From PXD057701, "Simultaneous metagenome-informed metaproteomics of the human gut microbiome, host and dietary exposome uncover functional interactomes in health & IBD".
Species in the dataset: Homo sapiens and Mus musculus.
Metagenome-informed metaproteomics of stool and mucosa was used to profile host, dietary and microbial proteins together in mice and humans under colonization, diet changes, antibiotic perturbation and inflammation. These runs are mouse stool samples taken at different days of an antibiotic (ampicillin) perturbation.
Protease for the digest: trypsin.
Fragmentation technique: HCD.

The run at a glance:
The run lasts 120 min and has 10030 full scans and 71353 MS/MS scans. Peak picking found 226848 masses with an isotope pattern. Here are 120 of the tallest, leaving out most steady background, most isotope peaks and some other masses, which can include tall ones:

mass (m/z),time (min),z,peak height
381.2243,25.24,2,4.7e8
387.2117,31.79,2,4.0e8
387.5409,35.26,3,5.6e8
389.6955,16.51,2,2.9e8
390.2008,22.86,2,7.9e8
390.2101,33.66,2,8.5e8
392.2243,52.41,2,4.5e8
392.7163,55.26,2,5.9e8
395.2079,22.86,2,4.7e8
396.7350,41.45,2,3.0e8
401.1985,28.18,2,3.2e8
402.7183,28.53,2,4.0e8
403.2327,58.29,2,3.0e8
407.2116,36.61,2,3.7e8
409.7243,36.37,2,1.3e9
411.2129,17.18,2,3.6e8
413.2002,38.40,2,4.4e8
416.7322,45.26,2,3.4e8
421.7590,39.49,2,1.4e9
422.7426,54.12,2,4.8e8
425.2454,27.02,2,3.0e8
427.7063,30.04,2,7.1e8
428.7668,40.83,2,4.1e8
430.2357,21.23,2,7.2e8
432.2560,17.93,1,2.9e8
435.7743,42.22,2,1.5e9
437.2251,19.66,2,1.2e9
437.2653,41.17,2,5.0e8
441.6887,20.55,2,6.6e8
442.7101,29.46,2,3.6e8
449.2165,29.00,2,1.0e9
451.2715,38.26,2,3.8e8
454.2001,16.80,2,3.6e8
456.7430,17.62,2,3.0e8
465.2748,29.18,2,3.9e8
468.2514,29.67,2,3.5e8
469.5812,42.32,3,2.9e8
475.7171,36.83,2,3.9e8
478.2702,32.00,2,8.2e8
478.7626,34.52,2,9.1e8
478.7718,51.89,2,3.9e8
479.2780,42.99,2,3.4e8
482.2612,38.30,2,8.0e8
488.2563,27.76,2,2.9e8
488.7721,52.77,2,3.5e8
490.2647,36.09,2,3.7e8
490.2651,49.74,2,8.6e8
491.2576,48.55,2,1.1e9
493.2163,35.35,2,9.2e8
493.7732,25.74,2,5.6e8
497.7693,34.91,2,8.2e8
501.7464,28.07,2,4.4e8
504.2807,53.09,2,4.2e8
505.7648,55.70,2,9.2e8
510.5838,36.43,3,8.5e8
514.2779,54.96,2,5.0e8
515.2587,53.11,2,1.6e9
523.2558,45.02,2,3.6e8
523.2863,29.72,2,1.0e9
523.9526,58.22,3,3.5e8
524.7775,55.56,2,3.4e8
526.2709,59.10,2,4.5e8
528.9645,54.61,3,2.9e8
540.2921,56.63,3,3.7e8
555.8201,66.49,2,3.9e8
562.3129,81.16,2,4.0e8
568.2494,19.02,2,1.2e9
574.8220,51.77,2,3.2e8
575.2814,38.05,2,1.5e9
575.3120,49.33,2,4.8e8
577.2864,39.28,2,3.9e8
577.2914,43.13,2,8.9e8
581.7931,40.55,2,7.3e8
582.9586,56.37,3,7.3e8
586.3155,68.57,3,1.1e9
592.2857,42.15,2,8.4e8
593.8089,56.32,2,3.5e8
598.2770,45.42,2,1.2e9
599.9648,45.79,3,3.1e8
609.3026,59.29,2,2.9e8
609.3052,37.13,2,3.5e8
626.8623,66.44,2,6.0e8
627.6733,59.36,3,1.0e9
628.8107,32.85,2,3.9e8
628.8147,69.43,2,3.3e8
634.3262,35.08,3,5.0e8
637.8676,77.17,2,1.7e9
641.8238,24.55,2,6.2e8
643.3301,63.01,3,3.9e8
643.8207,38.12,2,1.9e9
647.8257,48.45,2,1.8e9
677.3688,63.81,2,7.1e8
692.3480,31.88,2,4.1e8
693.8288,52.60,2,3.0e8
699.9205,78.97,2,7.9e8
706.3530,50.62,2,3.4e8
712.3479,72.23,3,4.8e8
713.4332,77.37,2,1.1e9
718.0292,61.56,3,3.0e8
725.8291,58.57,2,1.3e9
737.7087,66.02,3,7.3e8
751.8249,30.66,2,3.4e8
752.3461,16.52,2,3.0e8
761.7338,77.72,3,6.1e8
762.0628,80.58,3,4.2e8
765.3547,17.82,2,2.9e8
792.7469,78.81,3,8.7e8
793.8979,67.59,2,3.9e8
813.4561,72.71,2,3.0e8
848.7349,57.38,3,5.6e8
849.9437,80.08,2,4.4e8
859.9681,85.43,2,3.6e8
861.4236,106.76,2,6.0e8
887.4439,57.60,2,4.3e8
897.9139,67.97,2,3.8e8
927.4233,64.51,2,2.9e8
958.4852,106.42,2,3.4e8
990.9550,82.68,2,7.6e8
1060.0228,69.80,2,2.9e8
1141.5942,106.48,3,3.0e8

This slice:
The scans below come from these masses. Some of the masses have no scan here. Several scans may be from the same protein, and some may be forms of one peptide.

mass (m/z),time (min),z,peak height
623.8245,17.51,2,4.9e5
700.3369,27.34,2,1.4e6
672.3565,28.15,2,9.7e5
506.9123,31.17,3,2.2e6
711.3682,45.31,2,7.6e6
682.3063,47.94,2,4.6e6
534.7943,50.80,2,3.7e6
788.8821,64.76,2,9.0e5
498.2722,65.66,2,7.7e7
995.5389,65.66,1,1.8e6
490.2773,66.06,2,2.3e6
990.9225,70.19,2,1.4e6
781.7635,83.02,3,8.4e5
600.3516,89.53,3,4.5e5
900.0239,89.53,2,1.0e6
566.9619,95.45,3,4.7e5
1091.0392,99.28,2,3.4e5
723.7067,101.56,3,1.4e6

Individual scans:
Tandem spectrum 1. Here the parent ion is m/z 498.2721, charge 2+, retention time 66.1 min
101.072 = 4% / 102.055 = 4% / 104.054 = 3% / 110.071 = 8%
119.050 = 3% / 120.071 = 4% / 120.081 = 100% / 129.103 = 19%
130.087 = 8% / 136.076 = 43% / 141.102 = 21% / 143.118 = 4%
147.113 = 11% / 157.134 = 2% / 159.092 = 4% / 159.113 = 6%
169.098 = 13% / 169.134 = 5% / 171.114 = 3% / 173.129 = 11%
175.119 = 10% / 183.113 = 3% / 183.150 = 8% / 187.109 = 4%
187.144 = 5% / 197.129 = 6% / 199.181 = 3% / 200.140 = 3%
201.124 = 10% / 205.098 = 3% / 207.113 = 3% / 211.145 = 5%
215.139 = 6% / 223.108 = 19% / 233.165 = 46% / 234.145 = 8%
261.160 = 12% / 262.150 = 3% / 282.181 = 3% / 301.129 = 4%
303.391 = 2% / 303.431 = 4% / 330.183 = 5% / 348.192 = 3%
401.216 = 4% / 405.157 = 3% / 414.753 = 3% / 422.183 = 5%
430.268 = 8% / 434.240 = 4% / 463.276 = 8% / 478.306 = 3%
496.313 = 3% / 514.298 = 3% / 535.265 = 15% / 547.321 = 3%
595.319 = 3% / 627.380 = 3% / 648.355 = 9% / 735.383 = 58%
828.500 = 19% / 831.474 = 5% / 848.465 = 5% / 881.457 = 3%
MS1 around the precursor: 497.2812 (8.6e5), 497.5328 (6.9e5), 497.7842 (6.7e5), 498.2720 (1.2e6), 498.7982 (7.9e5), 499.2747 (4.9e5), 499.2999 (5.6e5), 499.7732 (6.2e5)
Top candidate: FLSILC(cam)SR - confident, 98%
Source protein: Annexin A4 (Anxa4, P97429, Mus musculus)
Peak labels:
y1+ 175.119
y2+ 262.150
y3+ 422.183
y4+ 535.265
y5+ 648.355
y6+ 735.383
y7+ 848.465
b2+ 261.160
b3+ 348.192
y3-NH3+ 405.157
b3-H2O+ 330.183
a2+ 233.165
int LS-CO 173.129
int LS-H2O 183.113
int LS 201.124
immonium F 120.081

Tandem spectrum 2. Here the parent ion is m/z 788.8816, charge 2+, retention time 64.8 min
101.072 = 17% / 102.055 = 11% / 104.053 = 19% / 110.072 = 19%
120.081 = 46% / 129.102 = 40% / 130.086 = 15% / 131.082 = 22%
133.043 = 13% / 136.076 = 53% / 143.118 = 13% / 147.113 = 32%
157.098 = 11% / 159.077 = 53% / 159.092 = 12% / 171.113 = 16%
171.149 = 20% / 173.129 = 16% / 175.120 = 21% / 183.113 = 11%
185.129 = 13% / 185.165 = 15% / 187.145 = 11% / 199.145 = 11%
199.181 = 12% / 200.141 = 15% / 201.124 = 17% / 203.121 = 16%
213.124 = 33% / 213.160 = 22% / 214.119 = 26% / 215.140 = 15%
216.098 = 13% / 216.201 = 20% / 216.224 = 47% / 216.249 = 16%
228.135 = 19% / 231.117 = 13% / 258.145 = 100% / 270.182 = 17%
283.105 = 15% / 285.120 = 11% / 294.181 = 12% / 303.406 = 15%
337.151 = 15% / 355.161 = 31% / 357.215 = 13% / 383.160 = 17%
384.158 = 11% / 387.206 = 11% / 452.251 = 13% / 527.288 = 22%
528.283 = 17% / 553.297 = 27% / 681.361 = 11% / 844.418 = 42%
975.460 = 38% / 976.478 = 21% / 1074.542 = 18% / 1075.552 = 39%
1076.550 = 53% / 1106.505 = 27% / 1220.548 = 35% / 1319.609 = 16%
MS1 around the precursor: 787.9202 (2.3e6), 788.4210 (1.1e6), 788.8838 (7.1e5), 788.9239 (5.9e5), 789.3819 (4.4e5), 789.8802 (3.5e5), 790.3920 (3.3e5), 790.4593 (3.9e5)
Top candidate: SAVVNMMYQTGTFK - confident, 99%
Source protein: Serpin B11 (Serpinb11, Q9CQV3, Mus musculus)
Peak labels:
y1+ 147.113
y2+ 294.181
y4+ 452.251
y5+ 553.297
y6+ 681.361
y7+ 844.418
y8+ 975.460
y9+ 1106.505
y10+ 1220.548
y11+ 1319.609
b2+ 159.077
b3+ 258.145
b4+ 357.215
y1-H2O+ 129.102
y1-NH3+ 130.086
a2+ 131.082
int AVV 270.182
immonium Q 101.072
immonium M 104.053
immonium F 120.081
immonium Y 136.076

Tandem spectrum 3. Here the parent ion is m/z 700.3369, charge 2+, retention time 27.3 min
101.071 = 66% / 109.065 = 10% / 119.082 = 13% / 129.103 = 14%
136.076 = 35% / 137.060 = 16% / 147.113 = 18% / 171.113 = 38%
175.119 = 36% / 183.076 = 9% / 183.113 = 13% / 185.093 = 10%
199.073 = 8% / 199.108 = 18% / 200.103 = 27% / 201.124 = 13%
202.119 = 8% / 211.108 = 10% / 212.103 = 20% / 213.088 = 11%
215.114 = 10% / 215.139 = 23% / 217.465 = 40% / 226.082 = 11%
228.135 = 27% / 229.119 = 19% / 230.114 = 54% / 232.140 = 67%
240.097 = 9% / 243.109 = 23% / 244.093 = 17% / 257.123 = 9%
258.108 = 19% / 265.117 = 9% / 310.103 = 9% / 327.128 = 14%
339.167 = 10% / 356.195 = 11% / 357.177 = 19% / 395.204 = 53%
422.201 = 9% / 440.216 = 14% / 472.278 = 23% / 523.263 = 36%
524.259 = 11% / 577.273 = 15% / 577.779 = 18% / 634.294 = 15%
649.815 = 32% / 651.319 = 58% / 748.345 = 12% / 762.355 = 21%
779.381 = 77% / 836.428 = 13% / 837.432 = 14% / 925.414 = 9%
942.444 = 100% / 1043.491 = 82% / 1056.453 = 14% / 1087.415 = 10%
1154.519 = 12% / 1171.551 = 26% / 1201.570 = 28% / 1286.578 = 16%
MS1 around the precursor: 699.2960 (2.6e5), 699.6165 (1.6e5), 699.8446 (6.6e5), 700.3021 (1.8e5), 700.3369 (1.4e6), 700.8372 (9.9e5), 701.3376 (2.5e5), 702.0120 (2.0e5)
Top candidate: IN(deam)QTYQQQYGR - confident, 98%
Source protein: Annexin A4 (Anxa4, P97429, Mus musculus)
Peak labels:
y1+ 175.119
y2+ 232.140
y3+ 395.204
y4+ 523.263
y5+ 651.319
y6+ 779.381
y7+ 942.444
y8+ 1043.491
y9+ 1171.551
y10+ 1286.578
b2+ 229.119
b3+ 357.177
y2-NH3+ 215.114
y5-NH3+ 634.294
y6-NH3+ 762.355
y7-NH3+ 925.414
y9-NH3+ 1154.519
y9-H2O++ 577.273
b2-H2O+ 211.108
b3-H2O+ 339.167
b4-H2O+ 440.216
a2+ 201.124
int QT-CO 202.119
int QT-H2O 212.103
int QT 230.114
int N(deam)Q 244.093
int QQ 257.123
int TY 265.117
immonium Q 101.071
immonium Y 136.076
y9-H2O++ M+1 577.779

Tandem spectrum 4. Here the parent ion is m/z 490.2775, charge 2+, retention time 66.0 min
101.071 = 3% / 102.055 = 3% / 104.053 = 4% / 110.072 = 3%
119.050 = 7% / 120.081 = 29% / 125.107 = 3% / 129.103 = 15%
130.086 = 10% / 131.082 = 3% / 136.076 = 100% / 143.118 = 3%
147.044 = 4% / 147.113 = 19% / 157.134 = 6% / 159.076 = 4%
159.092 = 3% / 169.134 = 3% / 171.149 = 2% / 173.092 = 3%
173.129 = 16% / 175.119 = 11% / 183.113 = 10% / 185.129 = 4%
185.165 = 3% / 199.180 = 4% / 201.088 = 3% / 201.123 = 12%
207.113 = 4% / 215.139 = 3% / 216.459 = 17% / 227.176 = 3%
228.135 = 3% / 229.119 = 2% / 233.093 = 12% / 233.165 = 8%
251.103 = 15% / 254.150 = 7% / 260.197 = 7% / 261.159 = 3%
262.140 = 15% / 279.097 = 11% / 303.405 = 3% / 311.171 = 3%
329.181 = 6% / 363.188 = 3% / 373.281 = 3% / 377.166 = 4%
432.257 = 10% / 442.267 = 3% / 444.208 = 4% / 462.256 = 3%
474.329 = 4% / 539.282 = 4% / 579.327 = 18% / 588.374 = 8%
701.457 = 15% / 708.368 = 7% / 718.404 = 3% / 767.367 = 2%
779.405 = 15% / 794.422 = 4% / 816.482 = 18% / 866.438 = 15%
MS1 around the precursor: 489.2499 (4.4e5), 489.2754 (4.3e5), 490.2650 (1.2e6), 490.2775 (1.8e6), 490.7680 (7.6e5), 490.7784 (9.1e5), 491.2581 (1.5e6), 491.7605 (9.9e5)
Top candidate: YDLNTLLK - confident, 99%
Source protein: Serpin B11 (Serpinb11, Q9CQV3, Mus musculus)
Peak labels:
y1+ 147.113
y2+ 260.197
y3+ 373.281
y4+ 474.329
y5+ 588.374
y6+ 701.457
y7+ 816.482
b2+ 279.097
y1-H2O+ 129.103
y1-NH3+ 130.086
a2+ 251.103
int LNT-H2O 311.171
int LNT 329.181
int LNTL 442.267
int DLNT 444.208
immonium Y 136.076

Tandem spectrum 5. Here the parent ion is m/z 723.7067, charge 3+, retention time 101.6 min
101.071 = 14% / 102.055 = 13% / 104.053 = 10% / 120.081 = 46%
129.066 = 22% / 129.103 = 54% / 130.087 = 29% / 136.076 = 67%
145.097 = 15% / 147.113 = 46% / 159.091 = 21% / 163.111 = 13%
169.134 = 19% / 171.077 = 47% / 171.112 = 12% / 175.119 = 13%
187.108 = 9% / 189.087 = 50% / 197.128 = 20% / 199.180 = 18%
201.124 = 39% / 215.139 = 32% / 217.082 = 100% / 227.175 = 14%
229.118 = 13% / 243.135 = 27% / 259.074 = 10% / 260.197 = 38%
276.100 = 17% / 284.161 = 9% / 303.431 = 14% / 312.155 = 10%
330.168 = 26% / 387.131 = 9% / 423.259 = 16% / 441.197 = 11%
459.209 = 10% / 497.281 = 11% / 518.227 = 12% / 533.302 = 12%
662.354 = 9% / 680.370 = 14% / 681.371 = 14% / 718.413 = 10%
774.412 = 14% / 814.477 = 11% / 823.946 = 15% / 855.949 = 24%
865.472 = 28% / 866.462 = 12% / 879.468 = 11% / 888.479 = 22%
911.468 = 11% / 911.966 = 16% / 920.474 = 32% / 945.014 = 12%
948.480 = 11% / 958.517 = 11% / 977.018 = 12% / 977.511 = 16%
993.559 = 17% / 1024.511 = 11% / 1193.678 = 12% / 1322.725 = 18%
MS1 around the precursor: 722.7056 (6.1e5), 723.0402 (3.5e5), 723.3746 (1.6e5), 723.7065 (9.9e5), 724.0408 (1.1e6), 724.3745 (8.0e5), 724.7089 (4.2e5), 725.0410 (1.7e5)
Top candidate: TDLEM(ox)QIESLKEELAYLK - confident, 99%
Source protein: Keratin, type I cytoskeletal 19 (Krt19, P19001, Mus musculus) (or a close relative)
Peak labels:
y1+ 147.113
y2+ 260.197
y3+ 423.259
y7+ 865.472
y8+ 993.559
y8++ 497.281
y10+ 1193.678
y11+ 1322.725
y12++ 718.413
y14++ 855.949
y15++ 920.474
y16++ 977.018
b2+ 217.082
b3+ 330.168
b4+ 459.209
y1-H2O+ 129.103
y1-NH3+ 130.087
y15-CH4SO++ 888.479
y15-H2O++ 911.468
y15-NH3++ 911.966
y16-CH4SO++ 945.014
b3-H2O+ 312.155
b4-H2O+ 441.197
a2+ 189.087
int SL 201.124
int LE-CO 215.139
int DL 229.118
int LE 243.135
int M(ox)Q 276.100
int LEM(ox)Q 518.227
immonium Q 101.071
immonium E 102.055
immonium M 104.053
immonium Y 136.076
y16++ M+1 977.511

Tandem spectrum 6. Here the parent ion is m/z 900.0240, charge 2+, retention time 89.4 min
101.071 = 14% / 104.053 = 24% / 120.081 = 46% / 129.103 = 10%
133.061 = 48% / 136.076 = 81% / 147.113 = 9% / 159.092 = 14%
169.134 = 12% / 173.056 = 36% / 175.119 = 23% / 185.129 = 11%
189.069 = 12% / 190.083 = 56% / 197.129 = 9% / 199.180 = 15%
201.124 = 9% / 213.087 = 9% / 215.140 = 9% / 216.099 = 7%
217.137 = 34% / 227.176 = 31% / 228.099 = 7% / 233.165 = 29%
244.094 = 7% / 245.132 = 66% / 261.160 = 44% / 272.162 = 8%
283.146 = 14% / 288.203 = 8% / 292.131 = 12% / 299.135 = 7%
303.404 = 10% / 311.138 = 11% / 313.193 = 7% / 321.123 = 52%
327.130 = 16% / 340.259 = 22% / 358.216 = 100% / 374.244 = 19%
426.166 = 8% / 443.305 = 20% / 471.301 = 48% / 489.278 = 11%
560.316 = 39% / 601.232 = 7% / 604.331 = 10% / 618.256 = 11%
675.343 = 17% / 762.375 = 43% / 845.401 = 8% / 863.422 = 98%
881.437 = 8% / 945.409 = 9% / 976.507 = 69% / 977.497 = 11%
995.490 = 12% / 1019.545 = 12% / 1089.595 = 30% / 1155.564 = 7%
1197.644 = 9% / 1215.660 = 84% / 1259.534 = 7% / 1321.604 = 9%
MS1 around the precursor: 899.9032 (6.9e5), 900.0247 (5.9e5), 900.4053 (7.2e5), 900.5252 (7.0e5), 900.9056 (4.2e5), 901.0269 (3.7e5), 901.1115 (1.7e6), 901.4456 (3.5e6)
Top candidate: MIILLPVGTASVSQIEK - probable, 85%
Source protein: Serpin B11 (Serpinb11, Q9CQV3, Mus musculus)
Peak labels:
y1+ 147.113
y5+ 604.331
y10+ 1019.545
y12+ 1215.660
b2+ 245.132
b3+ 358.216
b4+ 471.301
y1-H2O+ 129.103
y12-H2O+ 1197.644
a2+ 217.137
a4+ 443.305
int IIL 340.259
immonium Q 101.071
immonium M 104.053

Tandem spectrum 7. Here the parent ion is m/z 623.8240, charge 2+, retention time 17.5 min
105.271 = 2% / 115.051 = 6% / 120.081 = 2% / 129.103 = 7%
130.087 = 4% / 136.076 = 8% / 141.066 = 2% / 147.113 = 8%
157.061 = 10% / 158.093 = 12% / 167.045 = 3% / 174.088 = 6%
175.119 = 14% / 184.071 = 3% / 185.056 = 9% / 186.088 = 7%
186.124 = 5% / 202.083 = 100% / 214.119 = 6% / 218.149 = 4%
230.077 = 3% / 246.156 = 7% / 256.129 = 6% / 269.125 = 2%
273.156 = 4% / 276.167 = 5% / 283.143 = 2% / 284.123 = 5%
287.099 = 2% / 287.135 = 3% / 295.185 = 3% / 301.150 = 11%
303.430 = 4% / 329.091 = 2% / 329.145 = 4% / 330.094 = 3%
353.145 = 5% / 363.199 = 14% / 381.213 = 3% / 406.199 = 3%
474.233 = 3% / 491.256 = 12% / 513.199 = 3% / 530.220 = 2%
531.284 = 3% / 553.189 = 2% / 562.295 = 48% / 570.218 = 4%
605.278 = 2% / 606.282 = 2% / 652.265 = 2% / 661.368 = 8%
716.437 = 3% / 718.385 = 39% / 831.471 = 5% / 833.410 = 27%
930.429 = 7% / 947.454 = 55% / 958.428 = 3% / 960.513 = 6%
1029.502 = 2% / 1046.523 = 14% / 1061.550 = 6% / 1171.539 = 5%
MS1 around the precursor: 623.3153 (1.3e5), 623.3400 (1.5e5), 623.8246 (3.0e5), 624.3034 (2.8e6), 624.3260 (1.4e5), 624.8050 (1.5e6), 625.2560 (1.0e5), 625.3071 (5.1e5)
Top candidate: NATEDAQTLRK - likely, 75%
Source protein: Annexin A4 (Anxa4, P97429, Mus musculus), if the peptide is right
Peak labels:
y1+ 147.113
y6+ 716.437
y7+ 831.471
y8+ 960.513
y9+ 1061.550
y9++ 531.284
b2+ 186.088
b3+ 287.135
y1-H2O+ 129.103
y1-NH3+ 130.087
b3-H2O+ 269.125
b5-H2O+ 513.199
a2+ 158.093

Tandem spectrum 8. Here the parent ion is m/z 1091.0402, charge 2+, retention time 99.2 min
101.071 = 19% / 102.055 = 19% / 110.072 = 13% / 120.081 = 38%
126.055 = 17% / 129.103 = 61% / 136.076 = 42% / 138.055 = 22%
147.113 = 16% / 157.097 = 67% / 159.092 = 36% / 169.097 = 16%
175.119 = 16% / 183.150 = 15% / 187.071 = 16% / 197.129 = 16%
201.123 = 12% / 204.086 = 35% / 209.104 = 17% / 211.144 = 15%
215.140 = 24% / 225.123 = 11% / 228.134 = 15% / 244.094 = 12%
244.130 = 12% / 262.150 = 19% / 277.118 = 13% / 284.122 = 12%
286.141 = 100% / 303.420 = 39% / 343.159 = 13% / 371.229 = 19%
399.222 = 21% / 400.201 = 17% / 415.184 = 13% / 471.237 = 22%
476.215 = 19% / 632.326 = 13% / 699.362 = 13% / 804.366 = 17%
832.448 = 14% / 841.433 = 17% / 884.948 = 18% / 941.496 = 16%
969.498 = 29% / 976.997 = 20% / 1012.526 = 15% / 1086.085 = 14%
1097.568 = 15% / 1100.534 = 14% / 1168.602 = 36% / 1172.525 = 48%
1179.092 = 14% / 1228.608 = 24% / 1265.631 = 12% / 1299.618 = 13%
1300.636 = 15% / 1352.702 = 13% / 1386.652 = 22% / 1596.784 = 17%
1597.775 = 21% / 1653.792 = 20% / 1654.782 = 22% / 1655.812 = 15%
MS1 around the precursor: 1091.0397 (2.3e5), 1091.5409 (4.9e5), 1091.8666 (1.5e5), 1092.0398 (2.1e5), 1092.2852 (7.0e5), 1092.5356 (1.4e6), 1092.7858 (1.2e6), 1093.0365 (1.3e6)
Top candidate: GVEIEGPLSAQTNWDIAHMI - confident, 99%
Source protein: Proteasome subunit beta type-4 (Psmb4, P99026, Mus musculus)
Peak labels:
y3+ 400.201
y4+ 471.237
y6+ 699.362
y9+ 1100.534
y11+ 1299.618
y12+ 1386.652
y14+ 1596.784
y15+ 1653.792
b2+ 157.097
b3+ 286.141
b4+ 399.222
b15+ 1597.775
a2+ 129.103
a4+ 371.229
int EGP 284.122
immonium Q 101.071
immonium E 102.055
immonium H 110.072
immonium W 159.092
y15+ M+1 1654.782

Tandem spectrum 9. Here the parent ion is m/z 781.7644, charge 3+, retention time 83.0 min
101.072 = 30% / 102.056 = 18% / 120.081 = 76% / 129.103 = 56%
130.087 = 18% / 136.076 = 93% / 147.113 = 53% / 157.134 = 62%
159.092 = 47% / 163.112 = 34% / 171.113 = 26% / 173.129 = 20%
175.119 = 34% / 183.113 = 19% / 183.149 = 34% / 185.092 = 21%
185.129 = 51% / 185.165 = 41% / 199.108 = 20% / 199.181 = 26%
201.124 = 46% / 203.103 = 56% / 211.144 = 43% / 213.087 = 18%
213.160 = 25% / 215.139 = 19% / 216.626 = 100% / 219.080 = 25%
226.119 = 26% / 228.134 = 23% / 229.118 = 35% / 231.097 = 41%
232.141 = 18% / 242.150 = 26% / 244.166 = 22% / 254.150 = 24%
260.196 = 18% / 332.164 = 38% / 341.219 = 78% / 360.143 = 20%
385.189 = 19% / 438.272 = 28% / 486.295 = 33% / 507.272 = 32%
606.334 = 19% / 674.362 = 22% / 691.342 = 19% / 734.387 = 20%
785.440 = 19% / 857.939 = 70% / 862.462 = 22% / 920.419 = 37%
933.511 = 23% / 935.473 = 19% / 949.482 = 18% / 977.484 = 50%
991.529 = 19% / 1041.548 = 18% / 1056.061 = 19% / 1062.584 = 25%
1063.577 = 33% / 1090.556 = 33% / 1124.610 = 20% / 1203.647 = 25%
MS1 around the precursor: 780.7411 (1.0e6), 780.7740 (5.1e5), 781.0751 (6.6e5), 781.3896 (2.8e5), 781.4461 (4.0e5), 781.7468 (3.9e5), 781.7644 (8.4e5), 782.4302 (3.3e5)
Top candidate: TDKVEVLQQVLLDQQVQFGR - confident, 99%
Source protein: Lactotransferrin (Ltf, P08071, Mus musculus)
Peak labels:
y1+ 175.119
y2+ 232.141
y4+ 507.272
y5+ 606.334
y6+ 734.387
y7+ 862.462
y8+ 977.484
y9+ 1090.556
y10+ 1203.647
b7+ 785.440
b9+ 1041.548
y17-NH3++ 991.529
immonium Q 101.072
immonium E 102.056
immonium F 120.081

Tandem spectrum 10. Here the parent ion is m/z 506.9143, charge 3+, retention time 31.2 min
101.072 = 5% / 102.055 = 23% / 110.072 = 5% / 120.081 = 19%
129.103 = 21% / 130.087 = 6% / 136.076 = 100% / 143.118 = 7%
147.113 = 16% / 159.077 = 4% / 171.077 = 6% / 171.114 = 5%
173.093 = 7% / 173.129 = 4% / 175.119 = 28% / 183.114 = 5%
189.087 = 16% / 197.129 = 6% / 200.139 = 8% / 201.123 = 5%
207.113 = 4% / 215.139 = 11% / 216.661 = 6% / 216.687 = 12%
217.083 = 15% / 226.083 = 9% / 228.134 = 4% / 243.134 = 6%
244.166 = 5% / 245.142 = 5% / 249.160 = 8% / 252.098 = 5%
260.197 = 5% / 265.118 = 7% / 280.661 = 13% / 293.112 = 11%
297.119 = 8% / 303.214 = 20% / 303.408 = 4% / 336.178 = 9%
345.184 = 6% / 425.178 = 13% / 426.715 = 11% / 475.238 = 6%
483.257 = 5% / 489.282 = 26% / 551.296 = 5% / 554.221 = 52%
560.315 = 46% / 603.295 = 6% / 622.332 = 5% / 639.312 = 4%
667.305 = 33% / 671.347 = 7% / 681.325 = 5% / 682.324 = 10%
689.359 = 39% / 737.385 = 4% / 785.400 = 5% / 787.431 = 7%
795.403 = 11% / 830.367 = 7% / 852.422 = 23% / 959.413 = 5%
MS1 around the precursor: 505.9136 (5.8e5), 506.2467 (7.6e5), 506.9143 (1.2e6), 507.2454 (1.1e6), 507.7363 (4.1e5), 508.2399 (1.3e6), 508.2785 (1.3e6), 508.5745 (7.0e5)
Top candidate: QD(-h2o)AQELYEAGEKR - possible, 60% / QDAQE(-h2o)LYEAGEKR - unlikely, 25%
The fragments leave the site open.
Source protein: Annexin A4 (Anxa4, P97429, Mus musculus)
Peak labels (first sequence):
y1+ 175.119
y2+ 303.214
y4+ 489.282
y4++ 245.142
y5+ 560.315
y5++ 280.661
y6+ 689.359
y6++ 345.184
y7+ 852.422
y7++ 426.715
y8++ 483.257
b2+ 226.083
b3+ 297.119
b4+ 425.178
b5+ 554.221
b6+ 667.305
b7+ 830.367
b8+ 959.413
y6-H2O+ 671.347
y6-H2O++ 336.178
y10-NH3++ 603.295
a1+ 101.072
a6+ 639.312
int EL-CO 215.139
int EL 243.134
int YE-CO 265.118
int YE 293.112
immonium E 102.055
immonium Y 136.076

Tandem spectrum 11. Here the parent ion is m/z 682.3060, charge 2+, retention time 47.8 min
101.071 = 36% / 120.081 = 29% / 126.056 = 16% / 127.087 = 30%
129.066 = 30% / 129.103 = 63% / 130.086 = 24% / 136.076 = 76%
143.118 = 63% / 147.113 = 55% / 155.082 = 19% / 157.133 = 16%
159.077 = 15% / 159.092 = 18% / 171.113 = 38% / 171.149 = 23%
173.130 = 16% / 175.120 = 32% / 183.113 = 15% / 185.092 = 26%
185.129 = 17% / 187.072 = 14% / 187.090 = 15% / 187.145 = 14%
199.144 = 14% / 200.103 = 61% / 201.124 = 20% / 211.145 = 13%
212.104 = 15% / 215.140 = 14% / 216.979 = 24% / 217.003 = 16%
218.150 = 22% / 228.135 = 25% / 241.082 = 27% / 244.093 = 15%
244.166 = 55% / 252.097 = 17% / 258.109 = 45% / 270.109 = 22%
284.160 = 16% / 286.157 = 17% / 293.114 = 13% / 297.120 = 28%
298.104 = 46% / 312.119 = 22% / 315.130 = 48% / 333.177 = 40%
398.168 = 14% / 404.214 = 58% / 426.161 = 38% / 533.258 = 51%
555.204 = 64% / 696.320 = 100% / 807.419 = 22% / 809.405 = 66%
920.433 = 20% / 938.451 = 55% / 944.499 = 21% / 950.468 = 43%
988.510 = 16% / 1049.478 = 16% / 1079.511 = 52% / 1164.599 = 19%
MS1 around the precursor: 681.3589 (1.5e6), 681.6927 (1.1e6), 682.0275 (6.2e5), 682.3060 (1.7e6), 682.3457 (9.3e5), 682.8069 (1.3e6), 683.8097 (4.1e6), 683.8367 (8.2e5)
Top candidate: (pyro)-QDAQELYEAGEK - confident, 99%
Source protein: Annexin A4 (Anxa4, P97429, Mus musculus)
Peak labels:
y1+ 147.113
y3+ 333.177
y4+ 404.214
y5+ 533.258
y6+ 696.320
y7+ 809.405
y8+ 938.451
b3+ 298.104
b4+ 426.161
b5+ 555.204
y1-H2O+ 129.103
y1-NH3+ 130.086
y8-H2O+ 920.433
y9-NH3+ 1049.478
a3+ 270.109
a4+ 398.168
int EAG 258.109
int DAQ 315.130
immonium Q 101.071
immonium Y 136.076

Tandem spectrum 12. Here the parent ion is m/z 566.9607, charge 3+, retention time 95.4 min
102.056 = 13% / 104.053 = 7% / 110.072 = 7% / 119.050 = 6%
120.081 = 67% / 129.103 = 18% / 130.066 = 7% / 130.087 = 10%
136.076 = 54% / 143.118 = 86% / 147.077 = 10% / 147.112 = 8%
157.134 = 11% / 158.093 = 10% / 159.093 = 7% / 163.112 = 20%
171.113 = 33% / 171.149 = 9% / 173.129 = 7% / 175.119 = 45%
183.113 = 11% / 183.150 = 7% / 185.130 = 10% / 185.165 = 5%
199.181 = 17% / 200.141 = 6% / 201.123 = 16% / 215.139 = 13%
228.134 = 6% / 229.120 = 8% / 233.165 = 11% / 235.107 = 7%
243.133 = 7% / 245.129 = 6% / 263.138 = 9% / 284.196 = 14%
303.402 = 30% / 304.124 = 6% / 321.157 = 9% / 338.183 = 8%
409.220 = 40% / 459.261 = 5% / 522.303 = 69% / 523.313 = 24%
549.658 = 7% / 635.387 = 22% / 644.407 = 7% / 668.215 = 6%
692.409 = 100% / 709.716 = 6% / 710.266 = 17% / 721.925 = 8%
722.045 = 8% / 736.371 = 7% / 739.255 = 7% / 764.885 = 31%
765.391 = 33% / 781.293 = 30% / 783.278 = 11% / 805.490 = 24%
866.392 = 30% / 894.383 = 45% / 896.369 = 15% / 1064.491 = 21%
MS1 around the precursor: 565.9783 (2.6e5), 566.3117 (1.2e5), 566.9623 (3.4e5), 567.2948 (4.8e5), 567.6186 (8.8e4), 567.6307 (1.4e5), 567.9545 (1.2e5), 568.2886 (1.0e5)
Top candidate: GLGTDEDAIIGILAYR plus a sodium ion in place of a proton (+21.982 Da), site not determined - probable, 90%
Source protein: Annexin A4 (Anxa4, P97429, Mus musculus)
Peak labels:
y1+ 175.119
y2+ 338.183
y3+ 409.220
y4+ 522.303
y5+ 635.387
y6+ 692.409
y7+ 805.490
y13++ 736.371
y14++ 764.885
b2+ 171.113
b3+ 228.134
b7+ 710.266
b8+ 781.293
b9+ 894.383
b11+ 1064.491
y1-NH3+ 158.093
y2-NH3+ 321.157
a2+ 143.118
a3+ 200.141
a9+ 866.392
int AI-CO 157.134
int AI 185.130
int AY 235.107
int IIG 284.196
immonium E 102.056
immonium Y 136.076
y14++ M+1 765.391

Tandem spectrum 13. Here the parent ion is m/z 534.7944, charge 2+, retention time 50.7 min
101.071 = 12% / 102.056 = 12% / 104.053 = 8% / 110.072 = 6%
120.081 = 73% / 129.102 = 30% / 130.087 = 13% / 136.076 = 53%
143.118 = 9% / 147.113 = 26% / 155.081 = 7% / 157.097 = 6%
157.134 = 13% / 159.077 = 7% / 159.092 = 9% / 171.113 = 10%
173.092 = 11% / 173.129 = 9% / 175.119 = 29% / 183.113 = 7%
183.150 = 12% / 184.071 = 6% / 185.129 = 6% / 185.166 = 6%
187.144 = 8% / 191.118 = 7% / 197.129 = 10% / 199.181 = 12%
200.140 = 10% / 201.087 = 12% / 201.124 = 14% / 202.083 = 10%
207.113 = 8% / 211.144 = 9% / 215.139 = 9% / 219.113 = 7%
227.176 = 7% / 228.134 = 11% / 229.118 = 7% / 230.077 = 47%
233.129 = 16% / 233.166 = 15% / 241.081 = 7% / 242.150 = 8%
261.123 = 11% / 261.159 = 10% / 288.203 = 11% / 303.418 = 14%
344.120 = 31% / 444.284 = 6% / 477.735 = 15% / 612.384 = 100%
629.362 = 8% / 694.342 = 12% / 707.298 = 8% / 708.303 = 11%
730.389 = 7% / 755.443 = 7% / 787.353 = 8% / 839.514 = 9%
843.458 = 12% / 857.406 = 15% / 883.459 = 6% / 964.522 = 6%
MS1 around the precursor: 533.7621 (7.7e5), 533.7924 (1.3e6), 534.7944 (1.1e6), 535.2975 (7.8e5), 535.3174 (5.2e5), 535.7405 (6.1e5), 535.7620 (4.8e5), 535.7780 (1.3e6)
Top candidate: NDNIPLNLR - confident, 98%
Source protein: Fibrinogen beta chain (Fgb, Q8K0E8, Mus musculus)
Peak labels:
y1+ 175.119
y2+ 288.203
y5+ 612.384
y7+ 839.514
b2+ 230.077
b3+ 344.120
a2+ 202.083

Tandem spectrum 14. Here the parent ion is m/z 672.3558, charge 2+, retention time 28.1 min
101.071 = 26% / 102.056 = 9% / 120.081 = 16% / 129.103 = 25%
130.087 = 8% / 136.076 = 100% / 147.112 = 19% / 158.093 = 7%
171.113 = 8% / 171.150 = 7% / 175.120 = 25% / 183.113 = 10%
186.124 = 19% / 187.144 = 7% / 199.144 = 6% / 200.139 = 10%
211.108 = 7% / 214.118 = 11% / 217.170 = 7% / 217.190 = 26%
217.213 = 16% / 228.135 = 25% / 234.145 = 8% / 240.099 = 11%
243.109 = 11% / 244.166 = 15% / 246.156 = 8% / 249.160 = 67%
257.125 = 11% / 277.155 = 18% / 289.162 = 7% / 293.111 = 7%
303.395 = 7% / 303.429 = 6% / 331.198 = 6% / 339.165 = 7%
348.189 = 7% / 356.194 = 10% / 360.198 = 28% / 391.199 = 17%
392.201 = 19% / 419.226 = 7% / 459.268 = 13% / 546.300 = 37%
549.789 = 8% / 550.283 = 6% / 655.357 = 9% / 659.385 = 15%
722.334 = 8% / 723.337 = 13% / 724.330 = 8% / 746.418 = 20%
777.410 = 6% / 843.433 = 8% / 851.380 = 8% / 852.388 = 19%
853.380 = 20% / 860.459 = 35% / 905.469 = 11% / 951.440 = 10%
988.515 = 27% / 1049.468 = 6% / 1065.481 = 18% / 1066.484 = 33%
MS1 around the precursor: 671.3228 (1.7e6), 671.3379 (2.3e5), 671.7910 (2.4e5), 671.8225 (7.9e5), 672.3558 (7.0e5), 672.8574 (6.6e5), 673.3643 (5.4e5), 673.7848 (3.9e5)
Top candidate: INQQNSLSVANR - confident, 99%
Source protein: Serpin B11 (Serpinb11, Q9CQV3, Mus musculus)
Peak labels:
y1+ 175.120
y2+ 289.162
y3+ 360.198
y4+ 459.268
y5+ 546.300
y6+ 659.385
y7+ 746.418
y8+ 860.459
y9+ 988.515
b2+ 228.135
b3+ 356.194
y1-NH3+ 158.093
y8-NH3+ 843.433
y10-H2O++ 549.789
y10-NH3++ 550.283
b2-NH3+ 211.108
b3-NH3+ 339.165
a2+ 200.139
immonium Q 101.071

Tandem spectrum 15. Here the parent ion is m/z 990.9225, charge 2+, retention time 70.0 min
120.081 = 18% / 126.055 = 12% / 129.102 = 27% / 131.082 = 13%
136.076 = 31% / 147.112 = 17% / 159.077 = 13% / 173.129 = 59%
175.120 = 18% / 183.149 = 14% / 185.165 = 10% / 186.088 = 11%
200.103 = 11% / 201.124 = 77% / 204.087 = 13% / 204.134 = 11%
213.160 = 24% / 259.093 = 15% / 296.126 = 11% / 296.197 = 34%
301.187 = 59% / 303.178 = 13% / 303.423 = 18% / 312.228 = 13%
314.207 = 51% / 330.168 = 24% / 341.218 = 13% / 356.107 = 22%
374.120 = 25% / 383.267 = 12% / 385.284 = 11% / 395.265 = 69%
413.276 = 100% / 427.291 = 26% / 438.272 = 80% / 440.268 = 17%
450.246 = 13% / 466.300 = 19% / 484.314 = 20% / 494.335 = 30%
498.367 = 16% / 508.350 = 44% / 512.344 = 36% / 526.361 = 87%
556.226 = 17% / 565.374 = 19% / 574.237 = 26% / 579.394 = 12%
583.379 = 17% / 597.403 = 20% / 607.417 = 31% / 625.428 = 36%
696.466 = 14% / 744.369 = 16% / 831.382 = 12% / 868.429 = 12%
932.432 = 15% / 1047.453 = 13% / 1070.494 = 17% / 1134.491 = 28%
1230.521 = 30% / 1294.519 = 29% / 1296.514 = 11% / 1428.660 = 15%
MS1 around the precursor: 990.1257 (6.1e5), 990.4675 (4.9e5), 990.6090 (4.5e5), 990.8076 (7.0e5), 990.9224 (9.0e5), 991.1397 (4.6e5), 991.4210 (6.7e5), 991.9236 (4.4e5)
Top candidate: SLEEDIC(cam)SDTSFM(ox)FQR - confident, 99%
Source protein: Annexin A4 (Anxa4, P97429, Mus musculus)
Peak labels:
y1+ 175.120
y2+ 303.178
y3+ 450.246
y6+ 831.382
y7+ 932.432
y8+ 1047.453
y9+ 1134.491
y10+ 1294.519
b2+ 201.124
b3+ 330.168
b5+ 574.237
y7-CH4SO+ 868.429
y9-CH4SO+ 1070.494
y10-CH4SO+ 1230.521
b5-H2O+ 556.226
a2+ 173.129
int EED-H2O 356.107
int EED 374.120
immonium F 120.081

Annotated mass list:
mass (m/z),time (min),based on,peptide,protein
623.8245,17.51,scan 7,NATEDAQTLRK (uncertain),"Anxa4, if the peptide is right"
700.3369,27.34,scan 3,IN(deam)QTYQQQYGR,Anxa4
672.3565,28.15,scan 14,INQQNSLSVANR,Serpinb11
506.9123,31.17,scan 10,QD(-h2o)AQELYEAGEKR (site uncertain),Anxa4
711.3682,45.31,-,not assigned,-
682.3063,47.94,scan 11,(pyro)-QDAQELYEAGEK,Anxa4
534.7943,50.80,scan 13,NDNIPLNLR,Fgb
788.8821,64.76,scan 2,SAVVNMMYQTGTFK,Serpinb11
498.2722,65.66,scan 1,FLSILC(cam)SR,Anxa4
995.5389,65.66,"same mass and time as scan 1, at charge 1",FLSILC(cam)SR,Anxa4
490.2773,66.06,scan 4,YDLNTLLK,Serpinb11
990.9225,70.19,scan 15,SLEEDIC(cam)SDTSFM(ox)FQR,Anxa4
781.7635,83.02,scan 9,TDKVEVLQQVLLDQQVQFGR,Ltf
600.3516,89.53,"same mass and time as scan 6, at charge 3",MIILLPVGTASVSQIEK,Serpinb11
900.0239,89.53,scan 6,MIILLPVGTASVSQIEK,Serpinb11
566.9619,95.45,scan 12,"GLGTDEDAIIGILAYR, carrying a sodium ion in place of a proton (+21.982 Da) at an undetermined site",Anxa4
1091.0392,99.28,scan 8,GVEIEGPLSAQTNWDIAHMI,Psmb4
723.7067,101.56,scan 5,TDLEM(ox)QIESLKEELAYLK,Krt19 (or a close relative)

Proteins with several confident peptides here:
- Scans 1, 3, 10, 11, 12 and 15: 6 peptides of Annexin A4 (Anxa4, P97429, Mus musculus). These scans cover residues 29-44, 124-150, 173-185 and 193-200 of its 319 residues. Scan 7 may belong here too.
- Scans 2, 4, 6 and 14: 4 peptides of Serpin B11 (Serpinb11, Q9CQV3, Mus musculus). These scans cover residues 94-105, 206-219, 242-258 and 292-299 of its 388 residues.